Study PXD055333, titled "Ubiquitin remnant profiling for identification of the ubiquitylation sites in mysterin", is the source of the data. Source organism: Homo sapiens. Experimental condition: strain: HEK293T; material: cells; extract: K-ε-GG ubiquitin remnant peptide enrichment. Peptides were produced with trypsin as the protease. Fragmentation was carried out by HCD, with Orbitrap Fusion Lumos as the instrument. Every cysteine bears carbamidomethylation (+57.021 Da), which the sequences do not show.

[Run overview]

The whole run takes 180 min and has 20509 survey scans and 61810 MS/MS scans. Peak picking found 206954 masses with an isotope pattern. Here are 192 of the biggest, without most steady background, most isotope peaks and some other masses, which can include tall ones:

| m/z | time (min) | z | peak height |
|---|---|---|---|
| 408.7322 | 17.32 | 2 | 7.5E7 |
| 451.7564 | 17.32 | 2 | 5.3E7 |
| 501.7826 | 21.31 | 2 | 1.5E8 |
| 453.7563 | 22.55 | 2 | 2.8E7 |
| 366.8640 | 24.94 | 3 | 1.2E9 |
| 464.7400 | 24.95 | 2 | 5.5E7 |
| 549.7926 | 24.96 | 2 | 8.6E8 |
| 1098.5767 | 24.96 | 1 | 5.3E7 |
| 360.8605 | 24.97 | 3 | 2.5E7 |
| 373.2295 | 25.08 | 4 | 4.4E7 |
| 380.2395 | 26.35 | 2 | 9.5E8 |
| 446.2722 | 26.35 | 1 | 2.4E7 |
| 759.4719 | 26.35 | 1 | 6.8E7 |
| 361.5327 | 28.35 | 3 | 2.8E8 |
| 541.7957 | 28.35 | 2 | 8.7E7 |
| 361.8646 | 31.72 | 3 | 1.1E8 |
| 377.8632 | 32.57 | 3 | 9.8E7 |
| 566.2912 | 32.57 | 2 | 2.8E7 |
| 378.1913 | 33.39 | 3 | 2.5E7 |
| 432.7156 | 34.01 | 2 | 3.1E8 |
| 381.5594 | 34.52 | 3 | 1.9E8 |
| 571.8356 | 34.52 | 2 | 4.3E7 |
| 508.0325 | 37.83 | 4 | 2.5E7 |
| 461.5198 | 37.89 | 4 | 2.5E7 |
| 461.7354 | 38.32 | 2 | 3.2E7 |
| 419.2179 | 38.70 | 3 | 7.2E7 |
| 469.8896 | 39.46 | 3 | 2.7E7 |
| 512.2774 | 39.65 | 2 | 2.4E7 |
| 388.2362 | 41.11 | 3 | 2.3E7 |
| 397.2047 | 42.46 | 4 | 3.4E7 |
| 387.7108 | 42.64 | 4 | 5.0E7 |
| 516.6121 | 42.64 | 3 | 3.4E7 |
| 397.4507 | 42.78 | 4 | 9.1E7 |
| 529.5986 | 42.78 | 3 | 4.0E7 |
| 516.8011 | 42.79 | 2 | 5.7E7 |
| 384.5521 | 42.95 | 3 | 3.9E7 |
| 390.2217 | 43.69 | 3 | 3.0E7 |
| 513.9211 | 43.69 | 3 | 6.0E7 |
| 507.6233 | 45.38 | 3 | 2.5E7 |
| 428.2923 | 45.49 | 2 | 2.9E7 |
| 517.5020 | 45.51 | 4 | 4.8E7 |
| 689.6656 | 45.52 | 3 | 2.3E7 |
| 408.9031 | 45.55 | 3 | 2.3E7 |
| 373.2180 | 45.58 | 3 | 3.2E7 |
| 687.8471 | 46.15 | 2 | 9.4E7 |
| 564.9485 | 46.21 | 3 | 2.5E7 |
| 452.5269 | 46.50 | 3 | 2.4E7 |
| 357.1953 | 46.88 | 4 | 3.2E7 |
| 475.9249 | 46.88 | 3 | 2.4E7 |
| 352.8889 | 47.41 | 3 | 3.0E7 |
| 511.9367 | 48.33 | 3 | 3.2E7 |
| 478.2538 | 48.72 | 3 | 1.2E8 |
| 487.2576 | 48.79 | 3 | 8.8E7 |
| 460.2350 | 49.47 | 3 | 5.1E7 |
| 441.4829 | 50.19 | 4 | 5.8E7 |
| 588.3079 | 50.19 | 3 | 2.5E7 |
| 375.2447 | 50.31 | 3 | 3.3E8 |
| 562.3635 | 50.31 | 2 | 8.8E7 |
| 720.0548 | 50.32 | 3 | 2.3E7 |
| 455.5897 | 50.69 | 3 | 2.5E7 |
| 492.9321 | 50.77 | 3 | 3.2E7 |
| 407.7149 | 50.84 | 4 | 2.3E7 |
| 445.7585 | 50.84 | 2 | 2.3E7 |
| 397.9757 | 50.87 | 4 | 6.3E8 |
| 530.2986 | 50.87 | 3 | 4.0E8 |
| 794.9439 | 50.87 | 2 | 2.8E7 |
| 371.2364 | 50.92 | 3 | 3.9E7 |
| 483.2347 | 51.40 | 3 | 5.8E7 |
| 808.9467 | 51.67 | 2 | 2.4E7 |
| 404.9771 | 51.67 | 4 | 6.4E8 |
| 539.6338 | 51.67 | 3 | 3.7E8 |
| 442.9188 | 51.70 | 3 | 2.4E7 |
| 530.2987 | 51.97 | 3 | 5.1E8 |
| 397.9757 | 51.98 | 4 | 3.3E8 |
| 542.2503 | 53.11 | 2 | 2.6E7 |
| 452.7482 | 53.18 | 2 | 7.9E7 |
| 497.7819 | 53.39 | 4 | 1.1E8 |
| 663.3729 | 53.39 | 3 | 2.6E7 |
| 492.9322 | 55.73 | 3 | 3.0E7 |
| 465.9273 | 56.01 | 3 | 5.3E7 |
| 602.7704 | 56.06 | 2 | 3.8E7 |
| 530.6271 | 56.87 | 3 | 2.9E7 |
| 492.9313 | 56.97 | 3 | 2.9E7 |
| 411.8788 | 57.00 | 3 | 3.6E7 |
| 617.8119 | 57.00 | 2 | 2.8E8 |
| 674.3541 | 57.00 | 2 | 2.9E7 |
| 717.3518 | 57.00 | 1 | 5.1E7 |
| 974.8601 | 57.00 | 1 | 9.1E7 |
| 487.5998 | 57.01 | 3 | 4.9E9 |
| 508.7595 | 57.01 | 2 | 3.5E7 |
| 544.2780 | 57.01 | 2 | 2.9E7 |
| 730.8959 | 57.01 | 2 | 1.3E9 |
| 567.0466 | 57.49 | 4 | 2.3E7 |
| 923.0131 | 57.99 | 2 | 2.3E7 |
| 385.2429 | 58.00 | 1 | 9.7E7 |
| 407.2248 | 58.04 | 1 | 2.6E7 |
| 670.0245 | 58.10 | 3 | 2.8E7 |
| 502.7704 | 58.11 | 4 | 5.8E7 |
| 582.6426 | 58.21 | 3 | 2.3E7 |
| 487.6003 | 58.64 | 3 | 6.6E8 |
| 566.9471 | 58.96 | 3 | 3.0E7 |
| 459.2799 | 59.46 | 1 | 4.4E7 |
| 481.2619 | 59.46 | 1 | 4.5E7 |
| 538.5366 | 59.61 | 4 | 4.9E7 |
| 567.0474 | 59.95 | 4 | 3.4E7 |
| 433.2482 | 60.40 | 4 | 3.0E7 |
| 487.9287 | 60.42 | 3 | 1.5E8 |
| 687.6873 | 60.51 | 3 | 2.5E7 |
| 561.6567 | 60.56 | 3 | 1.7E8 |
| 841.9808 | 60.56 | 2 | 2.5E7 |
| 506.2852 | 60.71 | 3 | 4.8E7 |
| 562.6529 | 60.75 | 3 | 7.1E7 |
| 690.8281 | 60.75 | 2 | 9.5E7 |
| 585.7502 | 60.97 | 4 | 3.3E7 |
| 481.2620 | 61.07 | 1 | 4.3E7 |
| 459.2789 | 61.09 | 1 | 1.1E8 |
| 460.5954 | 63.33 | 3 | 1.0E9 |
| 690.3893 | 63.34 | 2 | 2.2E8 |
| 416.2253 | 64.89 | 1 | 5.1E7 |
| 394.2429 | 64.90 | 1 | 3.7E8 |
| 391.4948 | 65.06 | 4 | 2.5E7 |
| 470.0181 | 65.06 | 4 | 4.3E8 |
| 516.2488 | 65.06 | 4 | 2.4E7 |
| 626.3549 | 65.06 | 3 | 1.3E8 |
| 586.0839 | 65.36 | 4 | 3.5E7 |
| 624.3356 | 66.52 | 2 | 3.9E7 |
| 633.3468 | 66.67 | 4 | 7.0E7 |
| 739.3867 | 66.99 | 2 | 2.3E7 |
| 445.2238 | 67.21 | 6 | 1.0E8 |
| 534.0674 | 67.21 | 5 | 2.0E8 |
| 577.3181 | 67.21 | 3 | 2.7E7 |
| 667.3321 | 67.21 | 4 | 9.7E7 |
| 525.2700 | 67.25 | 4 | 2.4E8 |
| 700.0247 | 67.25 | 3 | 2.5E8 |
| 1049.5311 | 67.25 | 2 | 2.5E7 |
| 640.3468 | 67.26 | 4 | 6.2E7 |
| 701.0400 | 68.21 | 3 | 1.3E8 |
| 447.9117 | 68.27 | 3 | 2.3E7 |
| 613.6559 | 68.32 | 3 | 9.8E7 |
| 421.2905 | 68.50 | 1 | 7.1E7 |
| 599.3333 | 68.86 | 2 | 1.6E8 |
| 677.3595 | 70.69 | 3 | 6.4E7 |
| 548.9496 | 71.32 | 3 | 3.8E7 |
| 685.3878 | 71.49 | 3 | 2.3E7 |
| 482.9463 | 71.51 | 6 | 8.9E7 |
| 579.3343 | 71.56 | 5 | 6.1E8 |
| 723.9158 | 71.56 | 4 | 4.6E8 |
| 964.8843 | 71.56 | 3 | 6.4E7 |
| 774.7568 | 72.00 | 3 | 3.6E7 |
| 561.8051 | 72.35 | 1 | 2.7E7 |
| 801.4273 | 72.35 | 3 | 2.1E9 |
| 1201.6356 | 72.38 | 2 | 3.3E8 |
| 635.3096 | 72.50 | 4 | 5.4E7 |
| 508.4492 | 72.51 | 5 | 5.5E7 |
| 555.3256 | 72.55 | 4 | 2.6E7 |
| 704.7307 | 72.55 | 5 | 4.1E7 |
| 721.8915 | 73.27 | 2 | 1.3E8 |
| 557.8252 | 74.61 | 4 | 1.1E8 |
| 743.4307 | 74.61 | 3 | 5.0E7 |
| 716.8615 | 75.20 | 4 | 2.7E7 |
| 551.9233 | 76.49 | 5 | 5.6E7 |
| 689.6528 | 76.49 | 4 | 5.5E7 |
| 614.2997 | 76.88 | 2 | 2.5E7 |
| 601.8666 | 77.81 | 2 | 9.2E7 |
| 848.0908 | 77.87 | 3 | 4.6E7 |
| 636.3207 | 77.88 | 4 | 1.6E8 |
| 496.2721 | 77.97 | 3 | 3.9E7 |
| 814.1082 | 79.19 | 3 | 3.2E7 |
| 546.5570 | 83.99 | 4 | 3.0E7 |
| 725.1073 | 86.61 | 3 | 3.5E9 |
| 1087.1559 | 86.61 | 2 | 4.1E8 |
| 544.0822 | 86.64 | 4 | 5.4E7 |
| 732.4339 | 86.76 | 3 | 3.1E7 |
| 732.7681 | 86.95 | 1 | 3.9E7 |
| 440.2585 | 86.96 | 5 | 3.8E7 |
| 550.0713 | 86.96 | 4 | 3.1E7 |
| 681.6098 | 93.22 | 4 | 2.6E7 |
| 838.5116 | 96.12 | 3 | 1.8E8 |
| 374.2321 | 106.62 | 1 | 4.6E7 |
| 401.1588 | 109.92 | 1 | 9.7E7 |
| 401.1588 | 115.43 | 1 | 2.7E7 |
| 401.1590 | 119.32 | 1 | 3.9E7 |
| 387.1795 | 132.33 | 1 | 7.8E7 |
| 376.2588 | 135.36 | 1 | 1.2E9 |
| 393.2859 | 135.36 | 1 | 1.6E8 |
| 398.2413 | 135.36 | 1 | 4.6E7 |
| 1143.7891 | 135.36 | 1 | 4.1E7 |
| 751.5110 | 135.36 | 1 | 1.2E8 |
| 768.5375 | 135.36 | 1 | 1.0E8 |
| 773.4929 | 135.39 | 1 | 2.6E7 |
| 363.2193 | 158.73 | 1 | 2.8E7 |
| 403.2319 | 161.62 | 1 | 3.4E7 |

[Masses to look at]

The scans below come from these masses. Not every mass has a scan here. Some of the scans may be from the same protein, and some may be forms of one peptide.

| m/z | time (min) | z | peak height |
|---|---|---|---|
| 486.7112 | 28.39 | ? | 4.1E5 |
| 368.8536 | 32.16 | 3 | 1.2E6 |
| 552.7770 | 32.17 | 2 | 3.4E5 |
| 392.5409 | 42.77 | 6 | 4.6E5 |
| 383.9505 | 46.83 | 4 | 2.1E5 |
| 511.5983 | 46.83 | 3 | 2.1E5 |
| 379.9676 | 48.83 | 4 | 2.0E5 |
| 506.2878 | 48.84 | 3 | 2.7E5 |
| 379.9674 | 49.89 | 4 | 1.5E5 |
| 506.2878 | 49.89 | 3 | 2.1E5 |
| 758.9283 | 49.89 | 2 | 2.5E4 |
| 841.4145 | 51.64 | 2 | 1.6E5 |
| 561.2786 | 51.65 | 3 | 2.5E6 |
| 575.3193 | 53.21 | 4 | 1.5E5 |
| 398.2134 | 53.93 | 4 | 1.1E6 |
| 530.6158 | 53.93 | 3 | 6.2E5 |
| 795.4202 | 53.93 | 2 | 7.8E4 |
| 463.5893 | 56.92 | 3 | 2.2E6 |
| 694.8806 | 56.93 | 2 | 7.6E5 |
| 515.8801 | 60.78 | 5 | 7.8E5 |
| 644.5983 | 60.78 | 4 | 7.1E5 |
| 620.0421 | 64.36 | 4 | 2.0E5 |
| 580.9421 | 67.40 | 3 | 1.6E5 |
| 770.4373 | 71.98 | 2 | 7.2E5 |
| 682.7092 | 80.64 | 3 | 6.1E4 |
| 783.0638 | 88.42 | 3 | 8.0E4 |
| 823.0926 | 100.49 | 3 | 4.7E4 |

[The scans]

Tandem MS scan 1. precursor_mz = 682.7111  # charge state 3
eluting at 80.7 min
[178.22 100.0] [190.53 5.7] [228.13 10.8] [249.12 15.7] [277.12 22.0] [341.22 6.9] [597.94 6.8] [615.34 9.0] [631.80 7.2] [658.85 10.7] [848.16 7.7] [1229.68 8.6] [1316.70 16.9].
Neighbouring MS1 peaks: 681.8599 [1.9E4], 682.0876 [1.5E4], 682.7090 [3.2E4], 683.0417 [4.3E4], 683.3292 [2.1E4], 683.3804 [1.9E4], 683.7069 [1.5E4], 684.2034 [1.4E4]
Candidates, best first:
  FEINLISPDTK(+114.04)SVVLEK: 55%
  FEINLISPDTKSVVLEK(+114.04): 5%
Protein: TBC1 domain family member 4 (TBC1D4, O60343), if the peptide is right
Peak identities (top candidate): 249.12 = a2; 277.12 = b2; 341.22 = int(INL); 615.34 = y10++; 658.85 = y11++; 1229.68 = y10; 1316.70 = y11

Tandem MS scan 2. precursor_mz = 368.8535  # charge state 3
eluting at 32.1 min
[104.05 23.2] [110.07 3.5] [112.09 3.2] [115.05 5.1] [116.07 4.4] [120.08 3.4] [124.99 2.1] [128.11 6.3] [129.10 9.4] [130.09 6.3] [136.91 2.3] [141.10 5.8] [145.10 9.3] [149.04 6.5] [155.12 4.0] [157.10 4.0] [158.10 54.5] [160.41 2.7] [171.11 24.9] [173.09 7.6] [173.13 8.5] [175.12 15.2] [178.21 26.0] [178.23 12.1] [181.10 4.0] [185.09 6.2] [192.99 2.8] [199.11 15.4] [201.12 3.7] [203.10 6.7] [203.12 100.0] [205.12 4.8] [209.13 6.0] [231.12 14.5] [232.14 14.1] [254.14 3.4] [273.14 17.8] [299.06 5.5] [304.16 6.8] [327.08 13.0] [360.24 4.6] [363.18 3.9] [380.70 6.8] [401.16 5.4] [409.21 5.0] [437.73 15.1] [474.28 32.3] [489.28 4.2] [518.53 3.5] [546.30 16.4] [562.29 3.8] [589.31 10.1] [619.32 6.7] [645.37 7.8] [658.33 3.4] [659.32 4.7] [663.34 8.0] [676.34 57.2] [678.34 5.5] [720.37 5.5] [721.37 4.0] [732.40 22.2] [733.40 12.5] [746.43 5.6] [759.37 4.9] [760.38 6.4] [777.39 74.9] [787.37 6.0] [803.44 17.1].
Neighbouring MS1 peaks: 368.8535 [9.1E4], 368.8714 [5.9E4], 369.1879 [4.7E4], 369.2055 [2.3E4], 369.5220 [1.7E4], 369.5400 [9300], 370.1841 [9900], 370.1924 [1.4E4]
Candidates, best first:
  MVPTSDK(+114.04)GR: 99%
Protein: Elongation factor 2 (EEF2, P13639)
Peak identities: 104.05 = imm M; 112.09 = imm R-NH3; 171.11 = int(PT-CO); 175.12 = y1; 181.10 = int(PT-H2O); 199.11 = int(PT); 203.12 = a2; 231.12 = b2; 232.14 = y2; 363.18 = precursor-NH3+++; 437.73 = y7++; 474.28 = y3; 589.31 = y4; 658.33 = y5-H2O; 676.34 = y5; 759.37 = y6-H2O; 777.39 = y6

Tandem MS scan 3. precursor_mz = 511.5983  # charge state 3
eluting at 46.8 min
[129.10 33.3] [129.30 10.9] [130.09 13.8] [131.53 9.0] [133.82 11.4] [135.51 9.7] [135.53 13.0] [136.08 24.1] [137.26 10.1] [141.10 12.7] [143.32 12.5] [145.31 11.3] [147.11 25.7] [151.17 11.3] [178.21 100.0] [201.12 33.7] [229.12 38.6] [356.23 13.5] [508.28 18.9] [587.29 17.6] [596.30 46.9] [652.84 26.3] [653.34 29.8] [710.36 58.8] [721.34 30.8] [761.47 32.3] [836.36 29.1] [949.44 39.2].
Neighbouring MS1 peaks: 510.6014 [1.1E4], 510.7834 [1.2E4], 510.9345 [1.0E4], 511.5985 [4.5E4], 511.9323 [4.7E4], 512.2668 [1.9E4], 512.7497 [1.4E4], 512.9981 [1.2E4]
Candidates, best first:
  LDIK(+114.04)LDSEDKDK: 99%
Protein: Elongation factor 2 (EEF2, P13639)
Peak identities: 129.10 = y1-H2O; 130.09 = y1-NH3; 147.11 = y1; 201.12 = a2; 229.12 = b2; 587.29 = y9-H2O++; 596.30 = y9++; 652.84 = y10++; 653.34 = y10++ 13C; 710.36 = y11++; 721.34 = y6; 836.36 = y7; 949.44 = y8

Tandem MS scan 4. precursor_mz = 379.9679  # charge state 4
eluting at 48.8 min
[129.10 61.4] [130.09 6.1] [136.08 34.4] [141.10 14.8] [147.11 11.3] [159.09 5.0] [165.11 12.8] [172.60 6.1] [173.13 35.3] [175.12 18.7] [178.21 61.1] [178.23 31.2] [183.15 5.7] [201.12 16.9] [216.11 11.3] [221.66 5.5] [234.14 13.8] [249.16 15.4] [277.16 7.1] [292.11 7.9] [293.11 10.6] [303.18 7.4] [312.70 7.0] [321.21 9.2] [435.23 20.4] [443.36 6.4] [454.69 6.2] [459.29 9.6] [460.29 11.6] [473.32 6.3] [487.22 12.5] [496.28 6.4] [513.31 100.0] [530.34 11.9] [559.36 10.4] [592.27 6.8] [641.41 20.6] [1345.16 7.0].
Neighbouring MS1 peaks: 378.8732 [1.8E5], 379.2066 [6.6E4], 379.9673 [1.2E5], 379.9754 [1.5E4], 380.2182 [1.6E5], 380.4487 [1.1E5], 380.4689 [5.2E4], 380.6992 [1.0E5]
Candidates, best first:
  K(+114.04)EDLYLKPIQR: 99%
Protein: Elongation factor 2 (EEF2, P13639)
Peak identities: 136.08 = imm Y; 175.12 = y1; 303.18 = y2; 312.70 = y5-NH3++; 321.21 = y5++; 459.29 = y7++; 487.22 = b3; 496.28 = y4-NH3; 513.31 = y4; 641.41 = y5

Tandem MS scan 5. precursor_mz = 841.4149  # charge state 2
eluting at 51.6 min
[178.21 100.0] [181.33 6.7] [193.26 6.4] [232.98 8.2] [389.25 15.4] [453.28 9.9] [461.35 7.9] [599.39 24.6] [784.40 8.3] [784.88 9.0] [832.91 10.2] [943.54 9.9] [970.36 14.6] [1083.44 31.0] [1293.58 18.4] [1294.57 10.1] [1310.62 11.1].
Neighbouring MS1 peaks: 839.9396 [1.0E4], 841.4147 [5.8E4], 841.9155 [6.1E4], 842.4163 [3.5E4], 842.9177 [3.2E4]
Candidates, best first:
  DLEEDHACIPIK(+114.04)K: 85%
Protein: Elongation factor 2 (EEF2, P13639)
Peak identities: 389.25 = y2; 453.28 = int(PIK(+114.04)); 599.39 = y4; 832.91 = precursor-NH3++; 943.54 = y7; 970.36 = b8; 1083.44 = b9; 1293.58 = b11

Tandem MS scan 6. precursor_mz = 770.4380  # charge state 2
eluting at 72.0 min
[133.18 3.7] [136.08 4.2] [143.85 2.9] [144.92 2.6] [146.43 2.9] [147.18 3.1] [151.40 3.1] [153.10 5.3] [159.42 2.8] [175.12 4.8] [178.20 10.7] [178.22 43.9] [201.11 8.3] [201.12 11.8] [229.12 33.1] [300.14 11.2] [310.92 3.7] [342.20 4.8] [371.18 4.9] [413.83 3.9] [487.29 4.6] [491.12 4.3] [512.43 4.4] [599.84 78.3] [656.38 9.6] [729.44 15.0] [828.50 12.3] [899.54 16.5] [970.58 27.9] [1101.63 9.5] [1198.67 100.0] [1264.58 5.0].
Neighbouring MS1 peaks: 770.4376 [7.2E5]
Candidates, best first:
  EVIPMAAVK(+114.04)QALR: 99%
Protein: Bcl-2-like protein 1 (BCL2L1, Q07817)
Peak identities: 175.12 = y1; 201.12 = a2; 229.12 = b2; 300.14 = int(PMA); 342.20 = b3; 371.18 = int(PMAA); 487.29 = y4; 599.84 = y10++; 656.38 = y11++; 729.44 = y5; 828.50 = y6; 899.54 = y7; 970.58 = y8; 1198.67 = y10

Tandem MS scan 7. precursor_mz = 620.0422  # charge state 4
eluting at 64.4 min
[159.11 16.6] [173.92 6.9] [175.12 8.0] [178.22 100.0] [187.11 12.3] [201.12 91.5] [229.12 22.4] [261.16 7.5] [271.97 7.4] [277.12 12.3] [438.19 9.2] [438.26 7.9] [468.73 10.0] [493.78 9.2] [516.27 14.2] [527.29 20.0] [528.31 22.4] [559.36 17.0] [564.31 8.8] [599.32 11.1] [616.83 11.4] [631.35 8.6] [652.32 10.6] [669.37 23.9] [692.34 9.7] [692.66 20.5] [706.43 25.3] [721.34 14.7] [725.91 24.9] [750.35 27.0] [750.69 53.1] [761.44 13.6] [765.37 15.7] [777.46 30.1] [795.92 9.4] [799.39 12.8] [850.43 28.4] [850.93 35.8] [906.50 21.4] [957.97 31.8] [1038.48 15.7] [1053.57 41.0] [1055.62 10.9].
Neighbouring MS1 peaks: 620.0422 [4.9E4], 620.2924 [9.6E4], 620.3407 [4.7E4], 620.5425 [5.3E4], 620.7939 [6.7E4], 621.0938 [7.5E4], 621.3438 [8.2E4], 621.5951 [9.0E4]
Candidates, best first:
  DISSCSQGIK(+114.04)HVDHFGFICR: 99%
Protein: TBC1 domain family member 4 (TBC1D4, O60343)
Peak identities: 175.12 = y1; 201.12 = a2; 229.12 = b2; 468.73 = y7++; 652.32 = y5; 692.34 = y16+++; 721.34 = y17+++; 750.35 = y18+++; 750.69 = y18+++ 13C; 765.37 = y11++; 799.39 = y6; 850.43 = y13++; 850.93 = y13++ 13C; 957.97 = y15++

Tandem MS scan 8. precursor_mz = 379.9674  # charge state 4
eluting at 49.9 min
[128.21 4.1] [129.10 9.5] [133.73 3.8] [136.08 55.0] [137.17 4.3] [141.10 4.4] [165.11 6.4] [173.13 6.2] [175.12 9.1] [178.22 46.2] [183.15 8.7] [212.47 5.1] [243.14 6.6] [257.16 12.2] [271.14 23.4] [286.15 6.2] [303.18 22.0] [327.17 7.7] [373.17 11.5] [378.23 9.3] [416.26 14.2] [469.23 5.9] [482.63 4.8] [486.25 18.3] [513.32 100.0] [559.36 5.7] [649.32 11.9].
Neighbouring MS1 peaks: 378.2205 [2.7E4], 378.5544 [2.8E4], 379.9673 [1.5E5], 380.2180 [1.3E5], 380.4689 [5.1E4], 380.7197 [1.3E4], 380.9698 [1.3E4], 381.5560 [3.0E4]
The same precursor as scan 4. A modification may sit on another residue here, which would move the fragments between the two sites. Recurring here: scan 4's y1, y2 and y4.
Candidates, best first:
  KEDLYLK(+114.04)PIQR: 99%
Protein: Elongation factor 2 (EEF2, P13639)
Peak identities: 136.08 = imm Y; 175.12 = y1; 257.16 = y4++; 286.15 = y2-NH3; 303.18 = y2; 373.17 = b3; 378.23 = y5++; 416.26 = y3; 469.23 = b4-NH3; 486.25 = b4; 513.32 = y4; 649.32 = b5

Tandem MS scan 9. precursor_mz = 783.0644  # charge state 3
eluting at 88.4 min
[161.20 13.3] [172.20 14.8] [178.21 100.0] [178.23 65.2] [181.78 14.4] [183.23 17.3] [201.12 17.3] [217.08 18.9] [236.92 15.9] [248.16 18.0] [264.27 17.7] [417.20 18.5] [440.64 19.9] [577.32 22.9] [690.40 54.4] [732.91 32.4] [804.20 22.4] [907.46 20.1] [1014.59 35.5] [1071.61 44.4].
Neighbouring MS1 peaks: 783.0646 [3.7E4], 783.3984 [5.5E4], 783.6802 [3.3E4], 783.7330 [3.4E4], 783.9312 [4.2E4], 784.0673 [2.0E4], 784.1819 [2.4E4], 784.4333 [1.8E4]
Candidates, best first:
  K(+114.04)IWCFGPDGTGPNILTDITK: 90%
Protein: Elongation factor 2 (EEF2, P13639)
Peak identities: 248.16 = y2; 577.32 = y5; 690.40 = y6; 1014.59 = y9; 1071.61 = y10

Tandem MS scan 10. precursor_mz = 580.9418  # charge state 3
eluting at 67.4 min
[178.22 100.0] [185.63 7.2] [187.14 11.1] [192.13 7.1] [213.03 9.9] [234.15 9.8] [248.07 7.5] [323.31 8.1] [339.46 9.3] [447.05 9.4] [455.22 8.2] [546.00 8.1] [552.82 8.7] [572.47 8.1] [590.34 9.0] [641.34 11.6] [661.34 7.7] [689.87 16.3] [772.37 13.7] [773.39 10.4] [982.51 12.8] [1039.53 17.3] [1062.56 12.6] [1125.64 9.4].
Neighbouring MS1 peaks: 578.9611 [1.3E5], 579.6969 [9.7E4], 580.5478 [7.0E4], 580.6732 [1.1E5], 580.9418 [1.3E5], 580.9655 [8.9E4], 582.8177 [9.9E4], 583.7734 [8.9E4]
Candidates, best first:
  SCDPK(+114.04)GPLMMYISK: 99%
Protein: Elongation factor 2 (EEF2, P13639)
Peak identities: 234.15 = y2; 248.07 = b2; 455.22 = int(DPK(+114.04)); 641.34 = y5; 689.87 = y11++; 772.37 = y6; 982.51 = y8; 1039.53 = y9

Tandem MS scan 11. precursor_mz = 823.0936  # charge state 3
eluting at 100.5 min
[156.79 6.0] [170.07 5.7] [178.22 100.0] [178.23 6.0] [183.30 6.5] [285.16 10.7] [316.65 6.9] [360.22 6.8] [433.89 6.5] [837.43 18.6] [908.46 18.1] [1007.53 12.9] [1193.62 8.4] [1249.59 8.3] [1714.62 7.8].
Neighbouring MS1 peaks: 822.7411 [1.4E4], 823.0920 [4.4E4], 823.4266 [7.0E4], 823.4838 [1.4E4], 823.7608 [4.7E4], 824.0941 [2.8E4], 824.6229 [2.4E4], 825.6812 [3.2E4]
Candidates, best first:
  GVQYLNEIK(+114.04)DSVVAGFQWATK: 90%
Protein: Elongation factor 2 (EEF2, P13639)
Peak identities: 285.16 = b3; 837.43 = y7; 908.46 = y8; 1007.53 = y9

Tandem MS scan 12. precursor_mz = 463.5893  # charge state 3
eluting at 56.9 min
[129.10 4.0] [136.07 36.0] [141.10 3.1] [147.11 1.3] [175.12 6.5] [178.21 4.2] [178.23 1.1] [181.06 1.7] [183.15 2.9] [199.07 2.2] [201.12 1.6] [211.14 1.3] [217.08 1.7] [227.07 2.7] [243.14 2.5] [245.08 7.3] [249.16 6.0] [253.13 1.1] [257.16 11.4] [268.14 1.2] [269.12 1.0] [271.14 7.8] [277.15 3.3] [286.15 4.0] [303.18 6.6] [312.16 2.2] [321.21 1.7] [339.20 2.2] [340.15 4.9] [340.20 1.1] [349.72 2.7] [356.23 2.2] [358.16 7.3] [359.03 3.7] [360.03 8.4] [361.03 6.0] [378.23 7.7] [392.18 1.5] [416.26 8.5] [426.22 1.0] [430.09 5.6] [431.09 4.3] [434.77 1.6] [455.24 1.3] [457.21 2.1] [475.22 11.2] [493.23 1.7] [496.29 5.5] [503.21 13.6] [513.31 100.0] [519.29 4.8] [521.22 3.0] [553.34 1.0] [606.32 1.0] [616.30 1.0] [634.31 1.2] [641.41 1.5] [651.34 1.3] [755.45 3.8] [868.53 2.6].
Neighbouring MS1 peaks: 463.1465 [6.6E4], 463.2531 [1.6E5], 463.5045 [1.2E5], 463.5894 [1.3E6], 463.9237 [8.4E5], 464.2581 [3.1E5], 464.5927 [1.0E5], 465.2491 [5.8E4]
Relative to scan 8, the neutral mass is about 128.09 Da lighter. Recurring here: scan 8's y1, y2, y3, y4, y4++ and y5++. Moved by the same mass: that scan's b3 to 245.08 (b2 here), b4 to 358.16 (b3 here), b5 to 521.22 (b4 here).
Candidates, best first:
  EDLYLK(+114.04)PIQR: 99%
Protein: Elongation factor 2 (EEF2, P13639)
Peak identities: 136.07 = imm Y; 175.12 = y1; 183.15 = int(PI-CO); 211.14 = int(PI); 217.08 = a2; 227.07 = b2-H2O; 245.08 = b2; 249.16 = int(LY-CO); 257.16 = y4++; 277.15 = int(LY); 286.15 = y2-NH3; 303.18 = y2; 339.20 = int(PIQ); 340.15 = b3-H2O; 340.20 = int(K(+114.04)P); 356.23 = int(LK(+114.04)); 358.16 = b3; 378.23 = y5++; 392.18 = int(DLY); 416.26 = y3; 434.77 = y6++; 493.23 = a4; 496.29 = y4-NH3; 503.21 = b4-H2O; 513.31 = y4; 519.29 = int(YLK(+114.04)); 521.22 = b4; 606.32 = a5; 616.30 = b5-H2O; 634.31 = b5; 755.45 = y5; 868.53 = y6

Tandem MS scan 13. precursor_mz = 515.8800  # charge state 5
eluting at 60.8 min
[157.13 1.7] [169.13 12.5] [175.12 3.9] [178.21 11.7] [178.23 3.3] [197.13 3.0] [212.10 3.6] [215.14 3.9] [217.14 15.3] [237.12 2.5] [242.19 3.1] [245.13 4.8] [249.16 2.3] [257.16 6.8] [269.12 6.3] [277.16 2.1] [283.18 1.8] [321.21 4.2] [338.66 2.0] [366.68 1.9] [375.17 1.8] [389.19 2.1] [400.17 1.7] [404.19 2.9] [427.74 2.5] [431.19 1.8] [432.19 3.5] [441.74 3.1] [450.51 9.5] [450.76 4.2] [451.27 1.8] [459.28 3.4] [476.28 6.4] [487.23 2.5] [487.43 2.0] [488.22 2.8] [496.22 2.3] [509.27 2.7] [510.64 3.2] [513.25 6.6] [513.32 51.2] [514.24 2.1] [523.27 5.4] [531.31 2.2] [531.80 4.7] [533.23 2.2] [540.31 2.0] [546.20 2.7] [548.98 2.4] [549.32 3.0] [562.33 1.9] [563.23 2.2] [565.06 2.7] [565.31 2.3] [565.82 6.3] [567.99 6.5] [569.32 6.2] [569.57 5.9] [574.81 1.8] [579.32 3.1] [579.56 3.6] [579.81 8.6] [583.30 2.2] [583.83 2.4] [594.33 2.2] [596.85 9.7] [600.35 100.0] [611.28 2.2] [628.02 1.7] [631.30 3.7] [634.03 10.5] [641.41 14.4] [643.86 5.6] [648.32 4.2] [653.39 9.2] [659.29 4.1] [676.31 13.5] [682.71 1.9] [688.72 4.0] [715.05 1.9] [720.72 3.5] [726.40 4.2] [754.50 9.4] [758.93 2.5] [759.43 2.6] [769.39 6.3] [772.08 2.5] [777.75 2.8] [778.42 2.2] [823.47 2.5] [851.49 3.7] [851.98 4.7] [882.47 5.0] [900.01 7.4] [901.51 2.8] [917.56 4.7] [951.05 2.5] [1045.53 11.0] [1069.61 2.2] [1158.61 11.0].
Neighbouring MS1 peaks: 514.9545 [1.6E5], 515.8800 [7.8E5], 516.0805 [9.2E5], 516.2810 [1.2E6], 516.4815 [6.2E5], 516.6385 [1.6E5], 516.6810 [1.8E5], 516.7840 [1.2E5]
Relative to scan 4, this peptide measures about 1058.52 Da heavier. The peaks in common include that scan's y1, y4, y5, y5++ and y7++.
Candidates, best first:
  IMGPNYTPGKK(+114.04)EDLYLKPIQR: 90%
  IMGPNYTPGK(+114.04)KEDLYLKPIQR: 10%
Protein: Elongation factor 2 (EEF2, P13639)
Peak identities (top candidate): 175.12 = y1; 212.10 = int(PN); 217.14 = a2; 242.19 = int(LK); 245.13 = b2; 257.16 = y4++; 269.12 = int(GPN); 283.18 = int(PGK); 321.21 = y5++; 375.17 = int(PNY); 400.17 = int(MGPN); 432.19 = int(GPNY); 459.28 = y7++; 496.22 = b5-NH3; 513.25 = b5; 513.32 = y4; 548.98 = y12+++; 549.32 = y12+++ 13C; 567.99 = y13+++; 600.35 = y14+++; 634.03 = y15+++; 641.41 = y5; 648.32 = a6; 659.29 = b6-NH3; 676.31 = b6; 726.40 = y17+++; 754.50 = y6; 758.93 = y11++; 759.43 = y11++ 13C; 769.39 = int(PGKK(+114.04)ED); 777.75 = y19+++; 851.49 = y13++; 851.98 = y13++ 13C; 900.01 = y14++; 917.56 = y7

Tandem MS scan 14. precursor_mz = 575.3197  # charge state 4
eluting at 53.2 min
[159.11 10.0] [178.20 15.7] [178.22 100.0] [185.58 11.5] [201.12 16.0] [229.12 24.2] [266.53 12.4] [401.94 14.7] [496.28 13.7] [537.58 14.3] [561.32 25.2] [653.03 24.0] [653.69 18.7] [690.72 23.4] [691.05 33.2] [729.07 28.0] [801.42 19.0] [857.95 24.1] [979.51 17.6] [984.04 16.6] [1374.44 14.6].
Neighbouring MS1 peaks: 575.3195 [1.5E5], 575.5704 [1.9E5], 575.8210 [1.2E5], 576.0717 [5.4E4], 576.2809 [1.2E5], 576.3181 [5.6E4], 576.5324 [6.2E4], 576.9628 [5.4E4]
Candidates, best first:
  LDIK(+114.04)LDSEDKDKEGKPLLK: 75%
Protein: Elongation factor 2 (EEF2, P13639), if the peptide is right
Peak identities: 201.12 = a2; 229.12 = b2; 496.28 = y13+++; 653.03 = y16+++; 690.72 = y17+++; 691.05 = y17+++ 13C; 729.07 = y18+++; 801.42 = y14++; 857.95 = y15++

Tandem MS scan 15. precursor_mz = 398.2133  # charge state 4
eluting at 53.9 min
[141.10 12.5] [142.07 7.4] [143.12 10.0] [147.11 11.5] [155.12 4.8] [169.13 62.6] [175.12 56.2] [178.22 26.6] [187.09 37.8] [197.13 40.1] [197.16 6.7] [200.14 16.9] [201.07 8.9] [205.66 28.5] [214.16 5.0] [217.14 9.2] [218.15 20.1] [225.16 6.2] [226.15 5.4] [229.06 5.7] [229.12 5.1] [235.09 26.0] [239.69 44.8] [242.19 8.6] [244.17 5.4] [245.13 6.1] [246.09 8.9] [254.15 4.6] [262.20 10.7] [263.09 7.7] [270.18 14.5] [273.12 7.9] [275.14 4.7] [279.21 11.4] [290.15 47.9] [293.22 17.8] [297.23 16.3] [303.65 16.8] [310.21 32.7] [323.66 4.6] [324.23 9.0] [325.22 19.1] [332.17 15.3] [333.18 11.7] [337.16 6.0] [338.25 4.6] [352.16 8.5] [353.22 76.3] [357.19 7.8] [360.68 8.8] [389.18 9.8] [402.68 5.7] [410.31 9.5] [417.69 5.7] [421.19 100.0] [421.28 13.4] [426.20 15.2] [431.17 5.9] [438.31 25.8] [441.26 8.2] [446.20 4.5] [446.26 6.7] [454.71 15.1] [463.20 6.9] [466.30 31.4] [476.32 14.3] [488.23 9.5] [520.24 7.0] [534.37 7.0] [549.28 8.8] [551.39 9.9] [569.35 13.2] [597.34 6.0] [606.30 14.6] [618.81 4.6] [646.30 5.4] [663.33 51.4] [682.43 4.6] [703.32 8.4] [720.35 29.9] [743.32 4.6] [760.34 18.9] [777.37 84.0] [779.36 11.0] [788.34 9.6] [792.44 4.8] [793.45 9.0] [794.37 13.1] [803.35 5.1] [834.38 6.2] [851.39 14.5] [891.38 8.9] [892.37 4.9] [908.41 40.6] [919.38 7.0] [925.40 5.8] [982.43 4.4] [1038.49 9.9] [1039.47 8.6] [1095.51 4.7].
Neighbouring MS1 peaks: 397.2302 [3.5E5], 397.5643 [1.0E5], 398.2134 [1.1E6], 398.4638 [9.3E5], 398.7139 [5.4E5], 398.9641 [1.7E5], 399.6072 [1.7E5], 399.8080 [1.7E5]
Candidates, best first:
  IKPVLMMNK(+114.04)MDR: 99%
Protein: Elongation factor 2 (EEF2, P13639)
Peak identities: 175.12 = y1; 225.16 = b2-NH3; 242.19 = b2; 273.12 = y2-NH3; 290.15 = y2; 310.21 = int(PVL); 323.66 = y4-NH3++; 325.22 = int(KPV); 332.17 = y4++; 389.18 = y5++; 410.31 = a4; 421.19 = y3; 421.28 = b4-NH3; 438.31 = b4; 441.26 = int(PVLM); 446.20 = y6-NH3++; 454.71 = y6++; 488.23 = int(MNK(+114.04)); 534.37 = b5-NH3; 551.39 = b5; 646.30 = y4-NH3; 663.33 = y4; 682.43 = b6; 760.34 = y5-NH3; 777.37 = y5; 891.38 = y6-NH3; 908.41 = y6

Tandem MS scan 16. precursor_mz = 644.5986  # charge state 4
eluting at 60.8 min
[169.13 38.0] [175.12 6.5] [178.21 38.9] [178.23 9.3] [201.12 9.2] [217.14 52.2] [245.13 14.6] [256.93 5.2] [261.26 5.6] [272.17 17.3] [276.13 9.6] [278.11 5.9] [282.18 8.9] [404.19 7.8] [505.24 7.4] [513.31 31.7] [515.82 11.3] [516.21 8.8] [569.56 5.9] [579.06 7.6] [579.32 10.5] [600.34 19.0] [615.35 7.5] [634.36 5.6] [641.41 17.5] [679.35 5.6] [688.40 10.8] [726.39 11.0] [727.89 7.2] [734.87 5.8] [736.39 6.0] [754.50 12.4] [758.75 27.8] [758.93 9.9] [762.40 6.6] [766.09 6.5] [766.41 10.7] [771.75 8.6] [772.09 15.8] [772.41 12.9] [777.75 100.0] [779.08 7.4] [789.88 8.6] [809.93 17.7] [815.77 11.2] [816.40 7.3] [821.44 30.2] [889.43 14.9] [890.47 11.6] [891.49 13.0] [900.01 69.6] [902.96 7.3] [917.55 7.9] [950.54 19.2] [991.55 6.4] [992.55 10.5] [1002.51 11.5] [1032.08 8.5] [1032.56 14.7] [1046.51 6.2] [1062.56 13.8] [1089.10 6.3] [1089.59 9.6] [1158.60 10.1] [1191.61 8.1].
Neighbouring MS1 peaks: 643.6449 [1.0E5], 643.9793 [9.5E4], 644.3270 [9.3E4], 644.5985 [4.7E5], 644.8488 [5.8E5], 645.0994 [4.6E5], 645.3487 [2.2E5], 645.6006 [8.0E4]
Same neutral mass as scan 13, at another charge and at about the same time. Shared peaks include that scan's y5, y6, y7, y11++, y14++, y14+++, y17+++ and y19+++.
Candidates, best first:
  IMGPNYTPGKK(+114.04)EDLYLKPIQR: 85%
  IMGPNYTPGK(+114.04)KEDLYLKPIQR: 10%
Protein: Elongation factor 2 (EEF2, P13639)
Peak identities (top candidate): 175.12 = y1; 217.14 = a2; 245.13 = b2; 278.11 = int(NY); 513.31 = y4; 515.82 = y8++; 600.34 = y14+++; 641.41 = y5; 726.39 = y17+++; 754.50 = y6; 758.75 = y18+++; 758.93 = y11++; 777.75 = y19+++; 821.44 = y20+++; 891.49 = y14-NH3++; 900.01 = y14++; 917.55 = y7; 950.54 = y15++; 1032.08 = y16++; 1089.10 = y17++

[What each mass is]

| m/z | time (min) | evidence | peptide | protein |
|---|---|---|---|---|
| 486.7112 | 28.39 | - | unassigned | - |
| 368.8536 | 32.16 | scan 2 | MVPTSDK(+114.04)GR | EEF2 |
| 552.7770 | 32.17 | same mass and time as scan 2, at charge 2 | MVPTSDK(+114.04)GR | EEF2 |
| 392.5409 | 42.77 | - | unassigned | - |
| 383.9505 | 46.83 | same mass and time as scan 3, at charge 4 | LDIK(+114.04)LDSEDKDK | EEF2 |
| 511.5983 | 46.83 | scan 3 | LDIK(+114.04)LDSEDKDK | EEF2 |
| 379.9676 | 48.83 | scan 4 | K(+114.04)EDLYLKPIQR | EEF2 |
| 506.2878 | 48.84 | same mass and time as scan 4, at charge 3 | K(+114.04)EDLYLKPIQR | EEF2 |
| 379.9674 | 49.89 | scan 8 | KEDLYLK(+114.04)PIQR | EEF2 |
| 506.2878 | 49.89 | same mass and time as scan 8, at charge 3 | KEDLYLK(+114.04)PIQR | EEF2 |
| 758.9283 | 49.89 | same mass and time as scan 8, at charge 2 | KEDLYLK(+114.04)PIQR | EEF2 |
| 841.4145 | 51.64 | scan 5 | DLEEDHACIPIK(+114.04)K | EEF2 |
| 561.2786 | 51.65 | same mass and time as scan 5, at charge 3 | DLEEDHACIPIK(+114.04)K | EEF2 |
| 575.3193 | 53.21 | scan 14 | LDIK(+114.04)LDSEDKDKEGKPLLK (uncertain) | EEF2, if the peptide is right |
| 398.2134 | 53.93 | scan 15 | IKPVLMMNK(+114.04)MDR | EEF2 |
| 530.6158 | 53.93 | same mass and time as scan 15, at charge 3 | IKPVLMMNK(+114.04)MDR | EEF2 |
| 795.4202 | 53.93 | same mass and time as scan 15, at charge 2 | IKPVLMMNK(+114.04)MDR | EEF2 |
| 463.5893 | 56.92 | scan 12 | EDLYLK(+114.04)PIQR | EEF2 |
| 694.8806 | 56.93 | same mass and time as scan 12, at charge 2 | EDLYLK(+114.04)PIQR | EEF2 |
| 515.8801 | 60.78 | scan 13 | IMGPNYTPGKK(+114.04)EDLYLKPIQR (site uncertain) | EEF2 |
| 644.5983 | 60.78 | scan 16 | IMGPNYTPGKK(+114.04)EDLYLKPIQR (site uncertain) | EEF2 |
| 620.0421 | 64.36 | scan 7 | DISSCSQGIK(+114.04)HVDHFGFICR | TBC1D4 |
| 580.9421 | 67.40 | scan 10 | SCDPK(+114.04)GPLMMYISK | EEF2 |
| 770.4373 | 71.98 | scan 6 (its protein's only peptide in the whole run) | EVIPMAAVK(+114.04)QALR | BCL2L1 (rests on one peptide) |
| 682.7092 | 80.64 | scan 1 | FEINLISPDTK(+114.04)SVVLEK (uncertain) | TBC1D4, if the peptide is right |
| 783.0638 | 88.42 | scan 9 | K(+114.04)IWCFGPDGTGPNILTDITK | EEF2 |
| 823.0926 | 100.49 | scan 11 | GVQYLNEIK(+114.04)DSVVAGFQWATK | EEF2 |

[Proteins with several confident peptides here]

- Scans 2, 3, 4, 5, 8, 9, 10, 11, 12, 13, 15 and 16: 10 peptides of Elongation factor 2 (EEF2, P13639). These scans cover residues 151-162, 319-330, 387-409, 429-449, 560-572 and 648-688 of its 858 residues. Scan 14 may belong here too.